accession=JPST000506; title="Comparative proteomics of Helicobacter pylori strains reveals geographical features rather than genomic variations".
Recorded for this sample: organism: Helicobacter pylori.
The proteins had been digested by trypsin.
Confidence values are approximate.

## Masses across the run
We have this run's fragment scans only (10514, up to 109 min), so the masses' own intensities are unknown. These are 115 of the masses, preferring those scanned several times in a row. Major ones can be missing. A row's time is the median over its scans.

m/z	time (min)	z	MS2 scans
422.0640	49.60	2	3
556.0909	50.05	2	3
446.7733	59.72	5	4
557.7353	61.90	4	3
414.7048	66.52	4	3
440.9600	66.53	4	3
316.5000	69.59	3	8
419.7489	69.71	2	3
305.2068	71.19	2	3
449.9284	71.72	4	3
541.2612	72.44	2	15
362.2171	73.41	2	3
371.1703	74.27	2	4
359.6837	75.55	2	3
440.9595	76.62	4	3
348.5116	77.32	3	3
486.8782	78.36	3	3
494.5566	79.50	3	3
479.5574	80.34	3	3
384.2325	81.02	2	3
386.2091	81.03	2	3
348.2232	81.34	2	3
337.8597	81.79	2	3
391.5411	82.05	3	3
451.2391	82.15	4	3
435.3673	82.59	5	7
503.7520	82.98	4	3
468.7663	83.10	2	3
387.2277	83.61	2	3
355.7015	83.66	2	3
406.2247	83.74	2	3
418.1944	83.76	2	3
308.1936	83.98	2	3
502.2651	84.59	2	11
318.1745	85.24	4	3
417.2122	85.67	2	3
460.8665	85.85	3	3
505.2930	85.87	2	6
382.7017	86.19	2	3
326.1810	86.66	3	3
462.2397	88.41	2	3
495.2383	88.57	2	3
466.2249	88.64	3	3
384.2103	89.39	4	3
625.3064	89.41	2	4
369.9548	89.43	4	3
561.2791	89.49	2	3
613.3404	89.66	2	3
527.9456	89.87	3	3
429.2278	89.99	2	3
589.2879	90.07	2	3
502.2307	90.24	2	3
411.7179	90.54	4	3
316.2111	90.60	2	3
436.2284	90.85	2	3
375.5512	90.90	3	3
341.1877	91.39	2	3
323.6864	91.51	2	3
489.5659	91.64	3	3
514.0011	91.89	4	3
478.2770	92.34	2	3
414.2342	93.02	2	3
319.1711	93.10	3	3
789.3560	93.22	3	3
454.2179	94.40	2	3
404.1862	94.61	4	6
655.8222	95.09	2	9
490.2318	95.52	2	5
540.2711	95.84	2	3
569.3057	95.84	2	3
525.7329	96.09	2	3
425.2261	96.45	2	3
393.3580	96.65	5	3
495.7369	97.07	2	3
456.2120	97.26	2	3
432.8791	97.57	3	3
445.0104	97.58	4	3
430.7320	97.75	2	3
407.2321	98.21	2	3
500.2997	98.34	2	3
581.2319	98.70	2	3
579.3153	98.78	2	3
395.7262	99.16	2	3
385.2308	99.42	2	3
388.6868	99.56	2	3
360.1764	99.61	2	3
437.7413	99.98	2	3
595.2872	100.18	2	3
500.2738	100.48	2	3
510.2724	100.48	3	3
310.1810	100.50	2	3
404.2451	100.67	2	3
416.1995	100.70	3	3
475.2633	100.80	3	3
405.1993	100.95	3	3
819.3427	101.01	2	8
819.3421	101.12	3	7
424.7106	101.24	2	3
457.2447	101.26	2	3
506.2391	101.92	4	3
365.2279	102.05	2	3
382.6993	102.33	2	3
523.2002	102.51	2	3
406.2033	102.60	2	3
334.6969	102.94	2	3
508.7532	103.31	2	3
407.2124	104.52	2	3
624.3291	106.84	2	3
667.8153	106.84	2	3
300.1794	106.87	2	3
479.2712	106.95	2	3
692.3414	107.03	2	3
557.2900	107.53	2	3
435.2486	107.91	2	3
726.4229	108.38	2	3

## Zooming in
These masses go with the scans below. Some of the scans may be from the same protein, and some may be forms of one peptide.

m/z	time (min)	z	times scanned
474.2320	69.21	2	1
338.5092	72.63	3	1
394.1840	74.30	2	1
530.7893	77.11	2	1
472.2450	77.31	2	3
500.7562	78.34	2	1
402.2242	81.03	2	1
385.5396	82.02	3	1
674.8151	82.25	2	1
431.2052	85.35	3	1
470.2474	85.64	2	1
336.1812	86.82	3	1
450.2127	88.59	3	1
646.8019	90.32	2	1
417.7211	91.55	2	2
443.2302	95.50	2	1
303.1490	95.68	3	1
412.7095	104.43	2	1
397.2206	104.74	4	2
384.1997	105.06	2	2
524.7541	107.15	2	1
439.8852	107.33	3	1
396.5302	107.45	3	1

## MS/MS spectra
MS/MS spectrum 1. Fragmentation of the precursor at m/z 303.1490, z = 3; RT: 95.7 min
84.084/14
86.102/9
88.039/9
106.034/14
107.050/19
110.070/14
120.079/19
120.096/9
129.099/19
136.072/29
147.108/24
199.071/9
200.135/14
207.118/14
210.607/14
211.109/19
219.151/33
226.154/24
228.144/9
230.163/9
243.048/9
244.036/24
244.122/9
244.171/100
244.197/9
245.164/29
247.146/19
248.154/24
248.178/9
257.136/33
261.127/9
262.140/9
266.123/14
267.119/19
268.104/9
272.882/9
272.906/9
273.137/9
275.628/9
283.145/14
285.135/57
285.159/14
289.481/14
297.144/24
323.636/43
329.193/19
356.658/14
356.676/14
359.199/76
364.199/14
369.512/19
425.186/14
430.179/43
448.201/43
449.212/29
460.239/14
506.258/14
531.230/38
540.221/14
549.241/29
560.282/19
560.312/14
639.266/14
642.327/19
Possible sequences:
* HFYTDPK (prob. 0.98)
Peaks accounted for:
* 244.171 = y2
* 359.199 = y3
* 285.135 = b2
* 323.636 = b5-H2O(2+)
* 430.179 = b3-H2O
* 448.201 = b3
* 531.230 = b4-H2O
* 257.136 = a2
* 549.241 = b4
* 147.108 = y1
* 226.154 = y2-H2O
* 297.144 = prec-H2O(3+)
* 120.079 = imm(F)
* 129.099 = y1-H2O
* 267.119 = b2-H2O
* 84.084 = imm(K-NH3)
* 110.070 = imm(H)
* 266.123 = b4-H2O(2+)
* 460.239 = y4
* 88.039 = imm(D)

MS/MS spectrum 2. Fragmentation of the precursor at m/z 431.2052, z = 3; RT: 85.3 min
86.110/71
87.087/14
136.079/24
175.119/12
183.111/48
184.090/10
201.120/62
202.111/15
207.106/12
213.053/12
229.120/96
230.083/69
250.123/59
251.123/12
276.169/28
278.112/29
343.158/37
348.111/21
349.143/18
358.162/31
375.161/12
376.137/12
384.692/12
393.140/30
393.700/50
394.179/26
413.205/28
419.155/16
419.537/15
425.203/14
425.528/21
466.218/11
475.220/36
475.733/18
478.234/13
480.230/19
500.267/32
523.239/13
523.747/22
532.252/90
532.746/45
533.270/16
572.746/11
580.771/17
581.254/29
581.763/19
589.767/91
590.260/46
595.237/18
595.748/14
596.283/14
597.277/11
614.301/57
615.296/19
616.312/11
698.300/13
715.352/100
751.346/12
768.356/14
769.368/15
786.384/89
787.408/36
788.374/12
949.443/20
Possible sequences:
* LDNYATNSHTR (prob. 0.99)
Peaks accounted for:
* 715.352 = y6
* 229.120 = b2
* 589.767 = y10(2+)
* 532.252 = y9(2+)
* 786.384 = y7
* 230.083 = internal DN
* 201.120 = a2
* 250.123 = internal NY-CO
* 614.301 = y5
* 393.700 = y7(2+)
* 590.260 = y10(2+) 13C
* 532.746 = y9(2+) 13C
* 343.158 = b3
* 475.220 = y8(2+)
* 500.267 = y4
* 393.140 = internal DNY
* 581.254 = y10-NH3(2+)
* 278.112 = internal NY
* 276.169 = y2
* 523.747 = y9-NH3(2+)
* 425.528 = prec-NH3(3+)
* 949.443 = y8
* 615.296 = y5 13C
* 581.763 = y10-NH3(2+) 13C
* 580.771 = y10-H2O(2+)
* 769.368 = y7-NH3
* 596.283 = y5-H2O
* 425.203 = prec-H2O(3+)
* 768.356 = y7-H2O
* 523.239 = y9-H2O(2+)
* 175.119 = y1
* 251.123 = internal NY-CO 13C
* 384.692 = y7-H2O(2+)
* 466.218 = y8-H2O(2+)
* 597.277 = y5-NH3

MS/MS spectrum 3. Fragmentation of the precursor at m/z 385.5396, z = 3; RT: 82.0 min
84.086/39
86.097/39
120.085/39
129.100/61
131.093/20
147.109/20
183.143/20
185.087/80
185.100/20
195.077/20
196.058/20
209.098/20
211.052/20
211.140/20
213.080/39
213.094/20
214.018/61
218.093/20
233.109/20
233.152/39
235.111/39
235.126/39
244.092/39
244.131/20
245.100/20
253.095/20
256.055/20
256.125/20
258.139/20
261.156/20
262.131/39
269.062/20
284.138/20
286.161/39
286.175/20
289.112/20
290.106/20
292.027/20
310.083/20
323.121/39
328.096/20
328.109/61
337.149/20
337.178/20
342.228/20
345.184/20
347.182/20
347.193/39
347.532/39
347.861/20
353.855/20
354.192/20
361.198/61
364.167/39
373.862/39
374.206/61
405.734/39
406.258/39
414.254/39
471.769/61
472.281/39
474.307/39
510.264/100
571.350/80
Possible sequences:
* DPDQKPIVDK (prob. 0.99)
Peaks accounted for:
* 185.087 = a2
* 571.350 = y5
* 129.100 = y1-H2O
* 328.109 = b3
* 361.198 = y3
* 471.769 = y8(2+)
* 86.097 = imm(L/I)
* 262.131 = y2
* 347.193 = y9(3+)
* 347.532 = y9(3+) 13C
* 405.734 = y7-NH3(2+)
* 414.254 = y7(2+)
* 474.307 = y4
* 147.109 = y1
* 195.077 = b2-H2O
* 213.094 = b2
* 244.131 = y2-H2O
* 286.175 = y5(2+)
* 347.861 = y9(3+) 13C2

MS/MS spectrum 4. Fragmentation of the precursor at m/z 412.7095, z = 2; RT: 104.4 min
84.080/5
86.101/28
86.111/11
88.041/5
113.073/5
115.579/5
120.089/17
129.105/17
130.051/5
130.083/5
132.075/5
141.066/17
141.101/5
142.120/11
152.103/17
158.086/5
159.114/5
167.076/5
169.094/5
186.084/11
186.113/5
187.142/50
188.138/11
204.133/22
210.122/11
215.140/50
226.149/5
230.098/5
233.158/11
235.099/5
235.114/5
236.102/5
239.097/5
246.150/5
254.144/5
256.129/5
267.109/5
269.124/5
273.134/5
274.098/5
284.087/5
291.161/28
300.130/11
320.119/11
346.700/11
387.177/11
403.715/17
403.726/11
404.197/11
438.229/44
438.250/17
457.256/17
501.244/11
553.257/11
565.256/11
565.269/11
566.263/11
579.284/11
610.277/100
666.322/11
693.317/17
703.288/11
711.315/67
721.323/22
Possible sequences: none found

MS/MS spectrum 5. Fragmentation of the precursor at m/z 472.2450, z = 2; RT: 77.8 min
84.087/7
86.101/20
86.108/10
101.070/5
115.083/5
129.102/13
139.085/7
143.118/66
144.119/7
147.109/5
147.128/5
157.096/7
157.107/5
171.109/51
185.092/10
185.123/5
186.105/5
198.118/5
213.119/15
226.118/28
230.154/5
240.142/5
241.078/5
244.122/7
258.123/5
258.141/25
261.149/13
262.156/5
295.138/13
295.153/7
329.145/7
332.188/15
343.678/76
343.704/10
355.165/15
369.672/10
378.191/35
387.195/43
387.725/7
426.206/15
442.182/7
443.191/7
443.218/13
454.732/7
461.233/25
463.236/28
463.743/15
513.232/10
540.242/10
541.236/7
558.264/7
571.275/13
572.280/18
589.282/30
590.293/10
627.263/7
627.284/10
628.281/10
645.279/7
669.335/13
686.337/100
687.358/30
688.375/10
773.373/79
Possible sequences:
* GLSPQEANK (prob. 0.99)
Peaks accounted for:
* 686.337 = y6
* 773.373 = y7
* 343.678 = y6(2+)
* 143.118 = a2
* 171.109 = b2
* 387.195 = y7(2+)
* 378.191 = y7-H2O(2+)
* 589.282 = y5
* 226.118 = internal PQ
* 463.236 = prec-H2O(2+)
* 258.141 = b3
* 461.233 = y4
* 572.280 = y5-NH3
* 332.188 = y3
* 463.743 = prec-NH3(2+)
* 129.102 = y1-H2O
* 261.149 = y2
* 443.218 = y4-H2O
* 571.275 = y5-H2O
* 669.335 = y6-NH3
* 185.092 = internal SP
* 540.242 = internal PQEAN
* 590.293 = y5 13C
* 144.119 = a2 13C
* 157.096 = internal SP-CO
* 244.122 = y2-NH3
* 295.153 = y5(2+)
* 329.145 = internal QEA
* 442.182 = internal SPQE
* 541.236 = internal PQEAN 13C
* 101.070 = imm(Q)
* 147.109 = y1
* 198.118 = internal PQ-CO
* 230.154 = a3
* 240.142 = b3-H2O
* 262.156 = y2 13C

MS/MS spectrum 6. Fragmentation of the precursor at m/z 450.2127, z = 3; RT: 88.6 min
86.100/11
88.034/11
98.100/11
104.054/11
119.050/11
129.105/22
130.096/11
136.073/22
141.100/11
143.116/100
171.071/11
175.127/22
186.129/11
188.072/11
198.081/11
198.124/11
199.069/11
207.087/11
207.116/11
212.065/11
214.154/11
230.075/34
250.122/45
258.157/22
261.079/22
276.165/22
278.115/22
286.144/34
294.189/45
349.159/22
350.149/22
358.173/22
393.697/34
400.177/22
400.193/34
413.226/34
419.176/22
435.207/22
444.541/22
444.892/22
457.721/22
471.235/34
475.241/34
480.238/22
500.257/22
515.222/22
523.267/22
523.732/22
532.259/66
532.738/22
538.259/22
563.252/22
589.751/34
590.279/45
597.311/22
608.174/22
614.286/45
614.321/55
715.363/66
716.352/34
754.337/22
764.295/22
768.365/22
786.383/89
Against scan 2, the neutral mass is about 57.02 Da heavier. Shared peaks include scan 2's y2, y4, y5, y6, y7, y7(2+) and y9(2+). Shifted by that mass: that scan's b2 to 286.144, b3 to 400.177.
Possible sequences:
* (cam)-LDNYATNSHTR (prob. 0.85)
* another sequence or form (prob. 0.15)
Peaks accounted for:
* 143.116 = a1
* 786.383 = y7
* 532.259 = y9(2+)
* 715.363 = y6
* 250.122 = internal NY-CO
* 614.286 = y5
* 230.075 = internal DN
* 286.144 = b2
* 393.697 = y7(2+)
* 413.226 = y3
* 475.241 = y8(2+)
* 589.751 = y10(2+)
* 136.073 = imm(Y)
* 258.157 = y2-H2O
* 276.165 = y2
* 278.115 = internal NY
* 349.159 = y6-H2O(2+)
* 358.173 = y6(2+)
* 400.177 = b3
* 444.541 = prec-NH3(3+)
* 500.257 = y4
* 523.732 = y9-NH3(2+)
* 563.252 = b4
* 768.365 = y7-H2O
* 207.116 = y3(2+)

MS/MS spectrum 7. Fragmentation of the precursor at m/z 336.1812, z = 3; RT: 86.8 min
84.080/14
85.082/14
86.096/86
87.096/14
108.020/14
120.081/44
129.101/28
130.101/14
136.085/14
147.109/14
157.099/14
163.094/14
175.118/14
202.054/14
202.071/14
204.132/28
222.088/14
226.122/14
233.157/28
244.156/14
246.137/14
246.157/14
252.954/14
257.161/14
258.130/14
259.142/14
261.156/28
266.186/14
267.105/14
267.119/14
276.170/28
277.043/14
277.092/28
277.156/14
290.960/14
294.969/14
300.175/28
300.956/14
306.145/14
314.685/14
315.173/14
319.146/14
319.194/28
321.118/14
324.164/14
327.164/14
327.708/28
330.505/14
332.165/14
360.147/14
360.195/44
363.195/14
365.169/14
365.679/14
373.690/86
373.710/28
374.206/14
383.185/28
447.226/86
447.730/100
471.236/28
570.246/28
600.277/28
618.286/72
Possible sequences:
* LFKEENAR (prob. 0.90)
Peaks accounted for:
* 86.096 = imm(L/I)
* 373.690 = y6(2+)
* 447.226 = y7(2+)
* 618.286 = y5
* 120.081 = imm(F)
* 360.195 = y3
* 233.157 = a2
* 261.156 = b2
* 276.170 = internal FK
* 471.236 = y4-H2O
* 600.277 = y5-H2O
* 84.080 = imm(K-NH3)
* 175.118 = y1
* 246.157 = y2
* 315.173 = b5-H2O(2+)
* 324.164 = b5(2+)
* 330.505 = prec-NH3(3+)
* 365.169 = y6-NH3(2+)

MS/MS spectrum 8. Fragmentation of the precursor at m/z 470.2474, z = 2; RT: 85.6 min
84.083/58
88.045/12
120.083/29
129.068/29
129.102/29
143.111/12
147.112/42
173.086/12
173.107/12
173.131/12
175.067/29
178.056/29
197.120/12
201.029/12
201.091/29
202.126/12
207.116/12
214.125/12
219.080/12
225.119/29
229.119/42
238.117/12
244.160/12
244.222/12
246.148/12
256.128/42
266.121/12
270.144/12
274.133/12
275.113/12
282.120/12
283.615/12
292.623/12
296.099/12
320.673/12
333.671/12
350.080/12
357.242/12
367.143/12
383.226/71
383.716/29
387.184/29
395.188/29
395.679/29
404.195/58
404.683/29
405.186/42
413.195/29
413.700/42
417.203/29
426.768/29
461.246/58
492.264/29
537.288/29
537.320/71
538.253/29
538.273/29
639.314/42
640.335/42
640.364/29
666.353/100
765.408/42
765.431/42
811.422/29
Possible sequences:
* SSVESFRK (prob. 0.98)
Peaks accounted for:
* 666.353 = y5
* 383.226 = y6(2+)
* 537.320 = y4
* 84.083 = imm(K-NH3)
* 461.246 = prec-H2O(2+)
* 147.112 = y1
* 256.128 = b3-H2O
* 765.431 = y6
* 120.083 = imm(F)
* 129.102 = y1-H2O
* 175.067 = b2
* 246.148 = a3
* 274.133 = b3
* 333.671 = y5(2+)

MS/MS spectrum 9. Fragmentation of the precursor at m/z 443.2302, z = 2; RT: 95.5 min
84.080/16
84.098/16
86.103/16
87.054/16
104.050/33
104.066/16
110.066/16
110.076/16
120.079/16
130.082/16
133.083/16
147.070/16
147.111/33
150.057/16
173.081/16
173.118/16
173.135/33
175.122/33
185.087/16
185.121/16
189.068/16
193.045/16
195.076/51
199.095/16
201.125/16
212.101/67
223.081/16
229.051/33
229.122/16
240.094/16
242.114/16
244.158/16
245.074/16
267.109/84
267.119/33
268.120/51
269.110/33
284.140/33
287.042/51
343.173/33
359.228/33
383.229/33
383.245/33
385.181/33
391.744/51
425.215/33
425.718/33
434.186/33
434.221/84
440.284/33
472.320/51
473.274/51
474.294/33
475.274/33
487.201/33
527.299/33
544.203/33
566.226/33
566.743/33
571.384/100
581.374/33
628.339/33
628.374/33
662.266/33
Possible sequences:
* EQTSHKR (prob. 0.85)
* another sequence or form (prob. 0.15)
Peaks accounted for:
* 434.221 = prec-H2O(2+)
* 175.122 = y1
* 440.284 = y3
* 527.299 = y4
* 566.226 = b5-NH3
* 628.339 = y5
* 84.080 = imm(K-NH3)
* 240.094 = b2-H2O

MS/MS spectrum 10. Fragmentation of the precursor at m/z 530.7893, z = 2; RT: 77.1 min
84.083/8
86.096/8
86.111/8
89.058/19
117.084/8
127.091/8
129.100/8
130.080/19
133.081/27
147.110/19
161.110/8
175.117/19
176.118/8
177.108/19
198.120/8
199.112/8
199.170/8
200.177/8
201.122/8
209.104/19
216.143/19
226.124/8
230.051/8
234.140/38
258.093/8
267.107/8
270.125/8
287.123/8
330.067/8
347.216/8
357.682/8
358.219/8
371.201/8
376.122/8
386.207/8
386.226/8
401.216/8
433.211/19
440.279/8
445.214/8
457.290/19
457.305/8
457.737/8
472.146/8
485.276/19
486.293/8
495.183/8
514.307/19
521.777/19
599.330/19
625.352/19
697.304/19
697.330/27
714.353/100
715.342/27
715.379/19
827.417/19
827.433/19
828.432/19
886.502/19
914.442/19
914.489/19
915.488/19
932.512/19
Possible sequences:
* RSAAVNDLSK (prob. 0.99)
Peaks accounted for:
* 714.353 = b7
* 234.140 = y2
* 697.330 = b7-NH3
* 147.110 = y1
* 216.143 = a2
* 457.290 = a5
* 485.276 = b5
* 521.777 = prec-H2O(2+)
* 599.330 = b6
* 827.433 = b8
* 828.432 = b8 13C
* 914.489 = b9
* 915.488 = b9 13C
* 84.083 = imm(K-NH3)
* 86.096 = imm(L/I)
* 129.100 = y1-H2O
* 226.124 = b2-H2O
* 347.216 = y3
* 357.682 = b7(2+)
* 358.219 = a4
* 386.207 = b4
* 445.214 = y4-NH3
* 457.737 = b9(2+)

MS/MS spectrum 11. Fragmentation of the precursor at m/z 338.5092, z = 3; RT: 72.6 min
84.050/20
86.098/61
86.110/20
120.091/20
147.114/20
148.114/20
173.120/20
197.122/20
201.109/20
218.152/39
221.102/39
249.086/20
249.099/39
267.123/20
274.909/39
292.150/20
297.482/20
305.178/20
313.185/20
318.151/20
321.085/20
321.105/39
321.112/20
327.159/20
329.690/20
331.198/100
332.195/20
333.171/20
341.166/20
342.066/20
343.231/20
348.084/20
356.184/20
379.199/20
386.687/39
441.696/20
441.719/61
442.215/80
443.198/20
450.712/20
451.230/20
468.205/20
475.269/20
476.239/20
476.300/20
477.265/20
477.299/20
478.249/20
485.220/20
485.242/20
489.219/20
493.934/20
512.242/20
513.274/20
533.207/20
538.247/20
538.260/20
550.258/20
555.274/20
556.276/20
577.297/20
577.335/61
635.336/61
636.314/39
Possible sequences:
* IQHC(cam)GLSAK (prob. 0.99)
Peaks accounted for:
* 442.215 = y8-NH3(2+)
* 86.098 = imm(L/I)
* 441.719 = y8-H2O(2+)
* 635.336 = y6
* 218.152 = y2
* 386.687 = y7(2+)
* 147.114 = y1
* 305.178 = y3
* 318.151 = y6(2+)
* 379.199 = b3
* 450.712 = y8(2+)
* 475.269 = y5

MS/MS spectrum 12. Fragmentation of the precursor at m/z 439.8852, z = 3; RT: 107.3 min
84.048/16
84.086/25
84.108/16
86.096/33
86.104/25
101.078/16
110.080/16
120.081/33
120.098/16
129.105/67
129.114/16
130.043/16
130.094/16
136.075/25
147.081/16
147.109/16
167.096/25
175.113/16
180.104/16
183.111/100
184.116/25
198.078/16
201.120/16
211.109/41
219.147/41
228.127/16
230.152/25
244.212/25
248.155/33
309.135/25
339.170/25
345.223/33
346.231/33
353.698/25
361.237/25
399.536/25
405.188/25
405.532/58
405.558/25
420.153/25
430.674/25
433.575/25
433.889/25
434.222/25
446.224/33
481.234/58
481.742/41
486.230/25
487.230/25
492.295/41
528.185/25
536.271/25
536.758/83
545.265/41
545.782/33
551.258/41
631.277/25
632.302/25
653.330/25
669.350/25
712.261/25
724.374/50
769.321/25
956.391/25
Possible sequences:
* EVQNH(cam)YEITK (prob. 0.70)
* another sequence or form (prob. 0.30)
Peaks accounted for:
* 536.758 = y8-NH3(2+)
* 481.234 = y7(2+)
* 211.109 = b2-H2O
* 481.742 = y7(2+) 13C
* 545.265 = y8(2+)
* 86.096 = imm(L/I)
* 248.155 = y2
* 136.075 = imm(Y)
* 230.152 = y2-H2O
* 339.170 = b3-H2O
* 361.237 = y3
* 433.889 = prec-H2O(3+)
* 434.222 = prec-NH3(3+)
* 536.271 = y8-H2O(2+)
* 653.330 = y5
* 147.109 = y1
* 201.120 = a2

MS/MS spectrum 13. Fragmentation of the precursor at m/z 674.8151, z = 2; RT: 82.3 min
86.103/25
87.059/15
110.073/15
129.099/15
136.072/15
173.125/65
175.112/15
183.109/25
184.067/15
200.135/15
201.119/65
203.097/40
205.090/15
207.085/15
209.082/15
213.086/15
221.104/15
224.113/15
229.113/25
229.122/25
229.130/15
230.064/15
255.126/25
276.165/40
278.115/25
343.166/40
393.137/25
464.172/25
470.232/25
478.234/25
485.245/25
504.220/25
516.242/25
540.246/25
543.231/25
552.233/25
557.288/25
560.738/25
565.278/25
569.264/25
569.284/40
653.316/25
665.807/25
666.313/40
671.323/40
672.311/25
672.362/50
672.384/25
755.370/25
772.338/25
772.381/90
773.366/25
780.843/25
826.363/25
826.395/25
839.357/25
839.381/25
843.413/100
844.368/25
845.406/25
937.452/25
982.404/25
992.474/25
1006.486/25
Against scan 2, this peptide measures about 57.02 Da heavier. Recurring here: that scan's b2, b3 and y2. Moved by the same mass: scan 2's y4 to 557.288, y5 to 671.323, y6 to 772.381, y7 to 843.413, y8 to 1006.486.
Possible sequences:
* LDNYATNSH(cam)TR (prob. 0.90)
Peaks accounted for:
* 843.413 = y7
* 772.381 = y6
* 201.119 = a2
* 276.165 = y2
* 343.166 = b3
* 666.313 = prec-NH3(2+)
* 671.323 = y5
* 229.122 = b2
* 278.115 = internal NY
* 393.137 = internal DNY
* 470.232 = y3
* 540.246 = y4-NH3
* 552.233 = y9-NH3(2+)
* 557.288 = y4
* 560.738 = y9(2+)
* 653.316 = y5-H2O
* 665.807 = prec-H2O(2+)
* 755.370 = y6-NH3
* 826.395 = y7-NH3
* 1006.486 = y8
* 110.073 = imm(H)
* 175.112 = y1

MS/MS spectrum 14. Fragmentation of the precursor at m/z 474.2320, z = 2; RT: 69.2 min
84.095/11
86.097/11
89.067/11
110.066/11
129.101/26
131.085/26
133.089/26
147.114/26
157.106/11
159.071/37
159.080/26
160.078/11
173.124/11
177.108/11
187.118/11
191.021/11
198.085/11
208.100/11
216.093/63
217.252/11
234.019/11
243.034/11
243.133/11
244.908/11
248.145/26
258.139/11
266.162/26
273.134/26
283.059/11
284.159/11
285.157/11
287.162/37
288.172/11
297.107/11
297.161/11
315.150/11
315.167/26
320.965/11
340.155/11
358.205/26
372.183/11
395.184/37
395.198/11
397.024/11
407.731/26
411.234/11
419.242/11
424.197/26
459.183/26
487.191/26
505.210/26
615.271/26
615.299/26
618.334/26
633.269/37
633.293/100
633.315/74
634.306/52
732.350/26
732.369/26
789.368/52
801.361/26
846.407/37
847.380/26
Possible sequences:
* TGGVGEYHK (prob. 0.99)
Peaks accounted for:
* 633.293 = y5
* 216.093 = b3
* 634.306 = y5 13C
* 789.368 = y7
* 846.407 = y8
* 129.101 = y1-H2O
* 131.085 = a2
* 147.114 = y1
* 159.080 = b2
* 266.162 = y2-H2O
* 315.167 = b4
* 487.191 = internal GEYH
* 615.299 = y5-H2O
* 732.369 = y6
* 801.361 = b8
* 198.085 = b3-H2O
* 297.161 = b4-H2O
* 372.183 = b5
* 395.198 = y7(2+)

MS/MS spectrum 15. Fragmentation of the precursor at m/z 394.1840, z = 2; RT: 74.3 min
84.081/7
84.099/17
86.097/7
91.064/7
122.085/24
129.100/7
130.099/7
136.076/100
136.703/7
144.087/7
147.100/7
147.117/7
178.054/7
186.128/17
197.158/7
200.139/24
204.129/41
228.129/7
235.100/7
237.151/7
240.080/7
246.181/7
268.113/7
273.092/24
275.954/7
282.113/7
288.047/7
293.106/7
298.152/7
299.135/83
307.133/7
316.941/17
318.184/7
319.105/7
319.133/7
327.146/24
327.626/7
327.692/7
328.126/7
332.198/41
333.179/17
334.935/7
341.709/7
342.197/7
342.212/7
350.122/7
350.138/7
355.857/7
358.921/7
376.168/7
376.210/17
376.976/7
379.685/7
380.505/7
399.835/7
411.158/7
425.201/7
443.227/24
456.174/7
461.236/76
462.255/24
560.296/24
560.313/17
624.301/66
Possible sequences:
* YYEGAGK (prob. 0.98)
Peaks accounted for:
* 136.076 = imm(Y)
* 299.135 = a2
* 461.236 = y5
* 624.301 = y6
* 204.129 = y2
* 332.198 = y4
* 327.146 = b2
* 443.227 = y5-H2O
* 186.128 = y2-H2O
* 84.081 = imm(K-NH3)
* 129.100 = y1-H2O
* 147.117 = y1
* 350.138 = internal YEG
* 456.174 = b3

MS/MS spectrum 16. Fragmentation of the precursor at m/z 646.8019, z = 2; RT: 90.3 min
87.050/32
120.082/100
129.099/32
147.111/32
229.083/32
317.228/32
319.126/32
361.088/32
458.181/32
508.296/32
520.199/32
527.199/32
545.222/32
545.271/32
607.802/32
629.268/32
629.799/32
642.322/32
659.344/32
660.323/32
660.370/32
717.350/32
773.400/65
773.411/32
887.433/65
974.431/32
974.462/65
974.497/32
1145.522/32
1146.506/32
Possible sequences:
* FGNSNNNNNGLK (prob. 0.99)
Peaks accounted for:
* 120.082 = imm(F)
* 773.400 = y7
* 887.433 = y8
* 974.462 = y9
* 129.099 = y1-H2O
* 147.111 = y1
* 317.228 = y3
* 520.199 = b5
* 642.322 = y6-NH3
* 659.344 = y6
* 1145.522 = y11
* 1146.506 = b11

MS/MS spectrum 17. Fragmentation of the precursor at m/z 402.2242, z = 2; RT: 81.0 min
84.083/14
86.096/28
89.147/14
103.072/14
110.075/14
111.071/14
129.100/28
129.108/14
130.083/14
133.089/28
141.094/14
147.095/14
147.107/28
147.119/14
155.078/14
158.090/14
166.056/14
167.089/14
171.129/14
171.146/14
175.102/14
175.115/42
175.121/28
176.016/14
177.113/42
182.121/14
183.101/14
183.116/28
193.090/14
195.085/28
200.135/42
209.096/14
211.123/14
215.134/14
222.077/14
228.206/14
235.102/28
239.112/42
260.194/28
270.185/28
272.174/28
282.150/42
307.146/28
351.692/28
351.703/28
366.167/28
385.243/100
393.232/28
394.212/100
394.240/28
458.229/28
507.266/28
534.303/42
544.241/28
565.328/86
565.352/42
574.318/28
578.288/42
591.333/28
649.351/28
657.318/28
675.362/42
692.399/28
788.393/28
Possible sequences:
* THAYALK (prob. 0.85)
* another sequence or form (prob. 0.15)
Peaks accounted for:
* 565.328 = y5
* 239.112 = b2
* 282.150 = a3
* 86.096 = imm(L/I)
* 129.100 = y1-H2O
* 147.107 = y1
* 260.194 = y2
* 351.703 = y6(2+)
* 544.241 = b5
* 657.318 = b6
* 84.083 = imm(K-NH3)
* 130.083 = y1-NH3
* 211.123 = a2

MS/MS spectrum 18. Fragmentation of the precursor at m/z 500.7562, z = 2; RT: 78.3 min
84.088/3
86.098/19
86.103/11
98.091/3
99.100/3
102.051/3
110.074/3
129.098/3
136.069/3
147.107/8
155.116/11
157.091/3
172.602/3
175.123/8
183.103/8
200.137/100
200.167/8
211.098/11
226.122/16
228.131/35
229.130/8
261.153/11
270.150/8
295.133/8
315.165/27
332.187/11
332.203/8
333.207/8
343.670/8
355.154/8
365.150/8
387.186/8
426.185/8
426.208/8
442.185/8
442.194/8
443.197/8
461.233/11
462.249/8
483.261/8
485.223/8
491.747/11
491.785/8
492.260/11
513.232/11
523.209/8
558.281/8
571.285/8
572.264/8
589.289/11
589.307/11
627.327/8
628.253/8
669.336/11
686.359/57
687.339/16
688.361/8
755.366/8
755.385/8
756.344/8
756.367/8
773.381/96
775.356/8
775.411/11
Against scan 5, this peptide measures about 57.02 Da heavier. Recurring here: scan 5's y1, y2, y3, y4, y5, y6(2+), y7 and y7(2+). Shifted by that mass: scan 5's b2 to 228.131, b3 to 315.165.
Possible sequences:
* (cam)-GLSPQEANK (prob. 0.65)
* another sequence or form (prob. 0.35)
Peaks accounted for:
* 200.137 = a2
* 773.381 = y7
* 686.359 = y6
* 228.131 = b2
* 315.165 = b3
* 86.098 = imm(L/I)
* 226.122 = internal PQ
* 261.153 = y2
* 332.187 = y3
* 461.233 = y4
* 491.747 = prec-H2O(2+)
* 492.260 = prec-NH3(2+)
* 589.289 = y5
* 669.336 = b6
* 147.107 = y1
* 343.670 = y6(2+)
* 355.154 = internal PQE
* 387.186 = y7(2+)
* 442.194 = internal SPQE
* 571.285 = y5-H2O
* 572.264 = y5-NH3
* 755.366 = y7-H2O
* 756.344 = y7-NH3
* 129.098 = y1-H2O

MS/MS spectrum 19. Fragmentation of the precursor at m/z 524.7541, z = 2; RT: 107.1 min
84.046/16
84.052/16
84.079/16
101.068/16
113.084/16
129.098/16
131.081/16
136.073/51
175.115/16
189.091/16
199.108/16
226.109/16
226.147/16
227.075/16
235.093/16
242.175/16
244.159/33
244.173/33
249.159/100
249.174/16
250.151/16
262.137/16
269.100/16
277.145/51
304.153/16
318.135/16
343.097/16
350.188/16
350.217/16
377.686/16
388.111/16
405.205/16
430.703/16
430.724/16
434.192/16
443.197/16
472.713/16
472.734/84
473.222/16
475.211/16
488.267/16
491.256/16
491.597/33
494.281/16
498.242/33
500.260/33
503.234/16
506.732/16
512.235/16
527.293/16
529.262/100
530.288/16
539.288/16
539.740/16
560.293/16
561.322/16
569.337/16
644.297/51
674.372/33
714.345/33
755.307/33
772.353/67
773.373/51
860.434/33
Possible sequences:
* YLQDPQER (prob. 0.99)
Peaks accounted for:
* 249.159 = a2
* 529.262 = y4
* 772.353 = y6
* 136.073 = a1
* 277.145 = b2
* 644.297 = y5
* 755.307 = y6-NH3
* 101.068 = imm(Q)
* 175.115 = y1
* 304.153 = y2
* 377.686 = y6-H2O(2+)
* 405.205 = b3
* 512.235 = y4-NH3

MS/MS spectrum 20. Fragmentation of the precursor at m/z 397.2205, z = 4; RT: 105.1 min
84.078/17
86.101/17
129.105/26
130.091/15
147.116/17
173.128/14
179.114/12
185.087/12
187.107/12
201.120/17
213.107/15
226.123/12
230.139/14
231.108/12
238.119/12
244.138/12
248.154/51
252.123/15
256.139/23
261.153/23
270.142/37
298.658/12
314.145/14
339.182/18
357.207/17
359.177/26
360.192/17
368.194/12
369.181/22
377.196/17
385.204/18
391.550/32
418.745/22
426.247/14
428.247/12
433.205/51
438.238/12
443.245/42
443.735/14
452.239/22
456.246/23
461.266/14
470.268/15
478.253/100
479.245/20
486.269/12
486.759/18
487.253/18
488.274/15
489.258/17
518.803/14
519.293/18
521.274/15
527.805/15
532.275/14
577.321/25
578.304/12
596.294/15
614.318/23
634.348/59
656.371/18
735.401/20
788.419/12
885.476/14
Possible sequences:
* (cam)-RLSNKPTISVGDNK (prob. 0.30)
* another sequence or form (prob. 0.70)
Peaks accounted for:
* 433.205 = y4
* 391.550 = y11(3+)
* 129.105 = y1-H2O
* 577.321 = b10(2+)
* 256.139 = b4-NH3(2+)
* 261.153 = y2
* 418.745 = b7-H2O(2+)
* 735.401 = b6-H2O
* 519.293 = b9-NH3(2+)
* 656.371 = b5
* 147.116 = y1
* 130.091 = y1-NH3
* 521.274 = y10-NH3(2+)
* 527.805 = b9(2+)
* 518.803 = b9-H2O(2+)
* 532.275 = y5
* 244.138 = y2-NH3
* 578.304 = y11-NH3(2+)

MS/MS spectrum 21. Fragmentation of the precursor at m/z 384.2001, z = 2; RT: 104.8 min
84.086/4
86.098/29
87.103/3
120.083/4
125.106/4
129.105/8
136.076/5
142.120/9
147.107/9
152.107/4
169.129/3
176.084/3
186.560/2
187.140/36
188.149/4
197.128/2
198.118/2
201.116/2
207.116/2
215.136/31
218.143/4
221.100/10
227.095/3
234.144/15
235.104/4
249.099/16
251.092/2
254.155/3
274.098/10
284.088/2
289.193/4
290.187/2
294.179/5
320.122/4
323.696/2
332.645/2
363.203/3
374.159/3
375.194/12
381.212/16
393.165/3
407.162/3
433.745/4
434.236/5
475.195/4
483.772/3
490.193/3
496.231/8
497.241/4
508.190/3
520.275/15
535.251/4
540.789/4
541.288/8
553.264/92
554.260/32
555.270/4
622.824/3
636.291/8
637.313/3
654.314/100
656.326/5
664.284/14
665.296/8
Possible sequences:
* LTGDFSK (prob. 0.90)
* ITGDFSK (prob. 0.05)
The I/L forms fit the peaks equally well.
Peaks accounted for (first sequence):
* 654.314 = y6
* 553.264 = y5
* 187.140 = a2
* 554.260 = y5 13C
* 215.136 = b2
* 86.098 = imm(L/I)
* 381.212 = y3
* 234.144 = y2
* 375.194 = prec-H2O(2+)
* 274.098 = internal TGD
* 147.107 = y1
* 636.291 = y6-H2O
* 496.231 = y4
* 129.105 = y1-H2O
* 235.104 = internal FS
* 120.083 = imm(F)
* 320.122 = internal GDF
* 497.241 = y4 13C
* 535.251 = y5-H2O
* 555.270 = y5 13C2
* 363.203 = y3-H2O
* 407.162 = internal GDFS
* 87.103 = imm(L/I) 13C
* 254.155 = b3-H2O
* 197.128 = b2-H2O
* 207.116 = internal FS-CO

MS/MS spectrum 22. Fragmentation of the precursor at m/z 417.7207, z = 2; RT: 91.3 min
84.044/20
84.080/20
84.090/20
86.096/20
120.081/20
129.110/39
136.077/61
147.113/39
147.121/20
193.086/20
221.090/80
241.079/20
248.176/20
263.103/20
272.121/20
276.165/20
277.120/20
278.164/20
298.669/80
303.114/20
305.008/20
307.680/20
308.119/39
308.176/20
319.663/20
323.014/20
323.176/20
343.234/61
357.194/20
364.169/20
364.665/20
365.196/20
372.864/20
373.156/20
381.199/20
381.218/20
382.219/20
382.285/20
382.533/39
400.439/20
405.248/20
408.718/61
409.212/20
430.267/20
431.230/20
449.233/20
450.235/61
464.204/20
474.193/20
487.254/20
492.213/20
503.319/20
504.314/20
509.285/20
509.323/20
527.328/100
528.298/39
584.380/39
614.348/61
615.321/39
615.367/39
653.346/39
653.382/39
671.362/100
Possible sequences:
* YGSPSPVK (prob. 0.99)
Peaks accounted for:
* 527.328 = y5
* 671.362 = y7
* 221.090 = b2
* 298.669 = y6-H2O(2+)
* 136.077 = imm(Y)
* 343.234 = y3
* 408.718 = prec-H2O(2+)
* 614.348 = y6
* 147.113 = y1
* 308.119 = b3
* 653.346 = y7-H2O
* 84.080 = imm(K-NH3)
* 272.121 = internal SPS
* 307.680 = y6(2+)
* 381.218 = internal PSPV
* 409.212 = prec-NH3(2+)
* 430.267 = y4
* 474.193 = b5-H2O
* 492.213 = b5
* 509.323 = y5-H2O

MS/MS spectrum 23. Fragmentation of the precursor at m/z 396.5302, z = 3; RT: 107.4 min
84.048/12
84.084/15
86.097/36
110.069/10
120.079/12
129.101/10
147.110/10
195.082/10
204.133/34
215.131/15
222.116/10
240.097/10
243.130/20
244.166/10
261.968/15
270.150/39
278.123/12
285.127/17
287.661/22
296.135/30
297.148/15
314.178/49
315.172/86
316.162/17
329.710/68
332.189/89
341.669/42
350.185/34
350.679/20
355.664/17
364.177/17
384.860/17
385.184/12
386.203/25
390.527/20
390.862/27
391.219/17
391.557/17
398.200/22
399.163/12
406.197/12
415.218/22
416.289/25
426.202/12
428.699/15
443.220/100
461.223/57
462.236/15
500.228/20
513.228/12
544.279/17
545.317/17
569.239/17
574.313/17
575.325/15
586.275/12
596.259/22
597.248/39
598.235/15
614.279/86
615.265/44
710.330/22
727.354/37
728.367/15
Possible sequences: not identified

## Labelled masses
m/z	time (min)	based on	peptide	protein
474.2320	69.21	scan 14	TGGVGEYHK	Hemolysin (A0A1Q2RUL0)
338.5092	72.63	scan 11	IQHC(cam)GLSAK	Chaperone protein ClpB (A0AAW8XIA8)
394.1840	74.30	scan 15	YYEGAGK	Hemolysin (A0A1Q2RUL0)
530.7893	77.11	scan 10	RSAAVNDLSK	cagA
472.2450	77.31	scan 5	GLSPQEANK	cagA
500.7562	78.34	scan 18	(cam)-GLSPQEANK (uncertain)	cagA, if the peptide is right
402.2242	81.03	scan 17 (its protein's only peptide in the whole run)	THAYALK	a variant or close relative of tmk (rests on one peptide)
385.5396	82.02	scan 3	DPDQKPIVDK	cagA
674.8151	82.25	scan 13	LDNYATNSH(cam)TR	cagA
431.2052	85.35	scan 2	LDNYATNSHTR	cagA
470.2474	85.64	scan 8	SSVESFRK	cagA
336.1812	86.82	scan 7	LFKEENAR	rpoBC
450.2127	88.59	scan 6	(cam)-LDNYATNSHTR	cagA
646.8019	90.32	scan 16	FGNSNNNNNGLK	cagA
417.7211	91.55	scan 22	YGSPSPVK	icd
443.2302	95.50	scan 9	EQTSHKR	Beta sliding clamp (A0A4Y4XE32)
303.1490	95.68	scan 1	HFYTDPK	Alcohol dehydrogenase (A0A1Q9J8M6)
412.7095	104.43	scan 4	no label	-
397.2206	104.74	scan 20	(cam)-RLSNKPTISVGDNK (only a guess)	fabD, if the peptide is right
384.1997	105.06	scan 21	LTGDFSK	cagA
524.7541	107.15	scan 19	YLQDPQER	Uncharacterized protein (A0AB73RHY1)
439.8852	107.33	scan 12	EVQNH(cam)YEITK (uncertain)	rpoBC, if the peptide is right
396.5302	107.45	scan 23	no label	-

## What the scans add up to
- Scans 2, 3, 5, 6, 8, 10, 13, 16 and 21: 7 peptides of Cag pathogenicity island protein (cagA, Q9RF16). These scans cover residues 41-50, 105-112, 565-573, 797-803, 865-876, 973-982 and 1047-1057 of its 1173 residues. Scan 18 may belong here too.
- Scans 14 and 15: 2 peptides of Hemolysin (F7218_05725, A0A1Q2RUL0). These scans cover residues 101-109 and 346-352 of its 433 residues.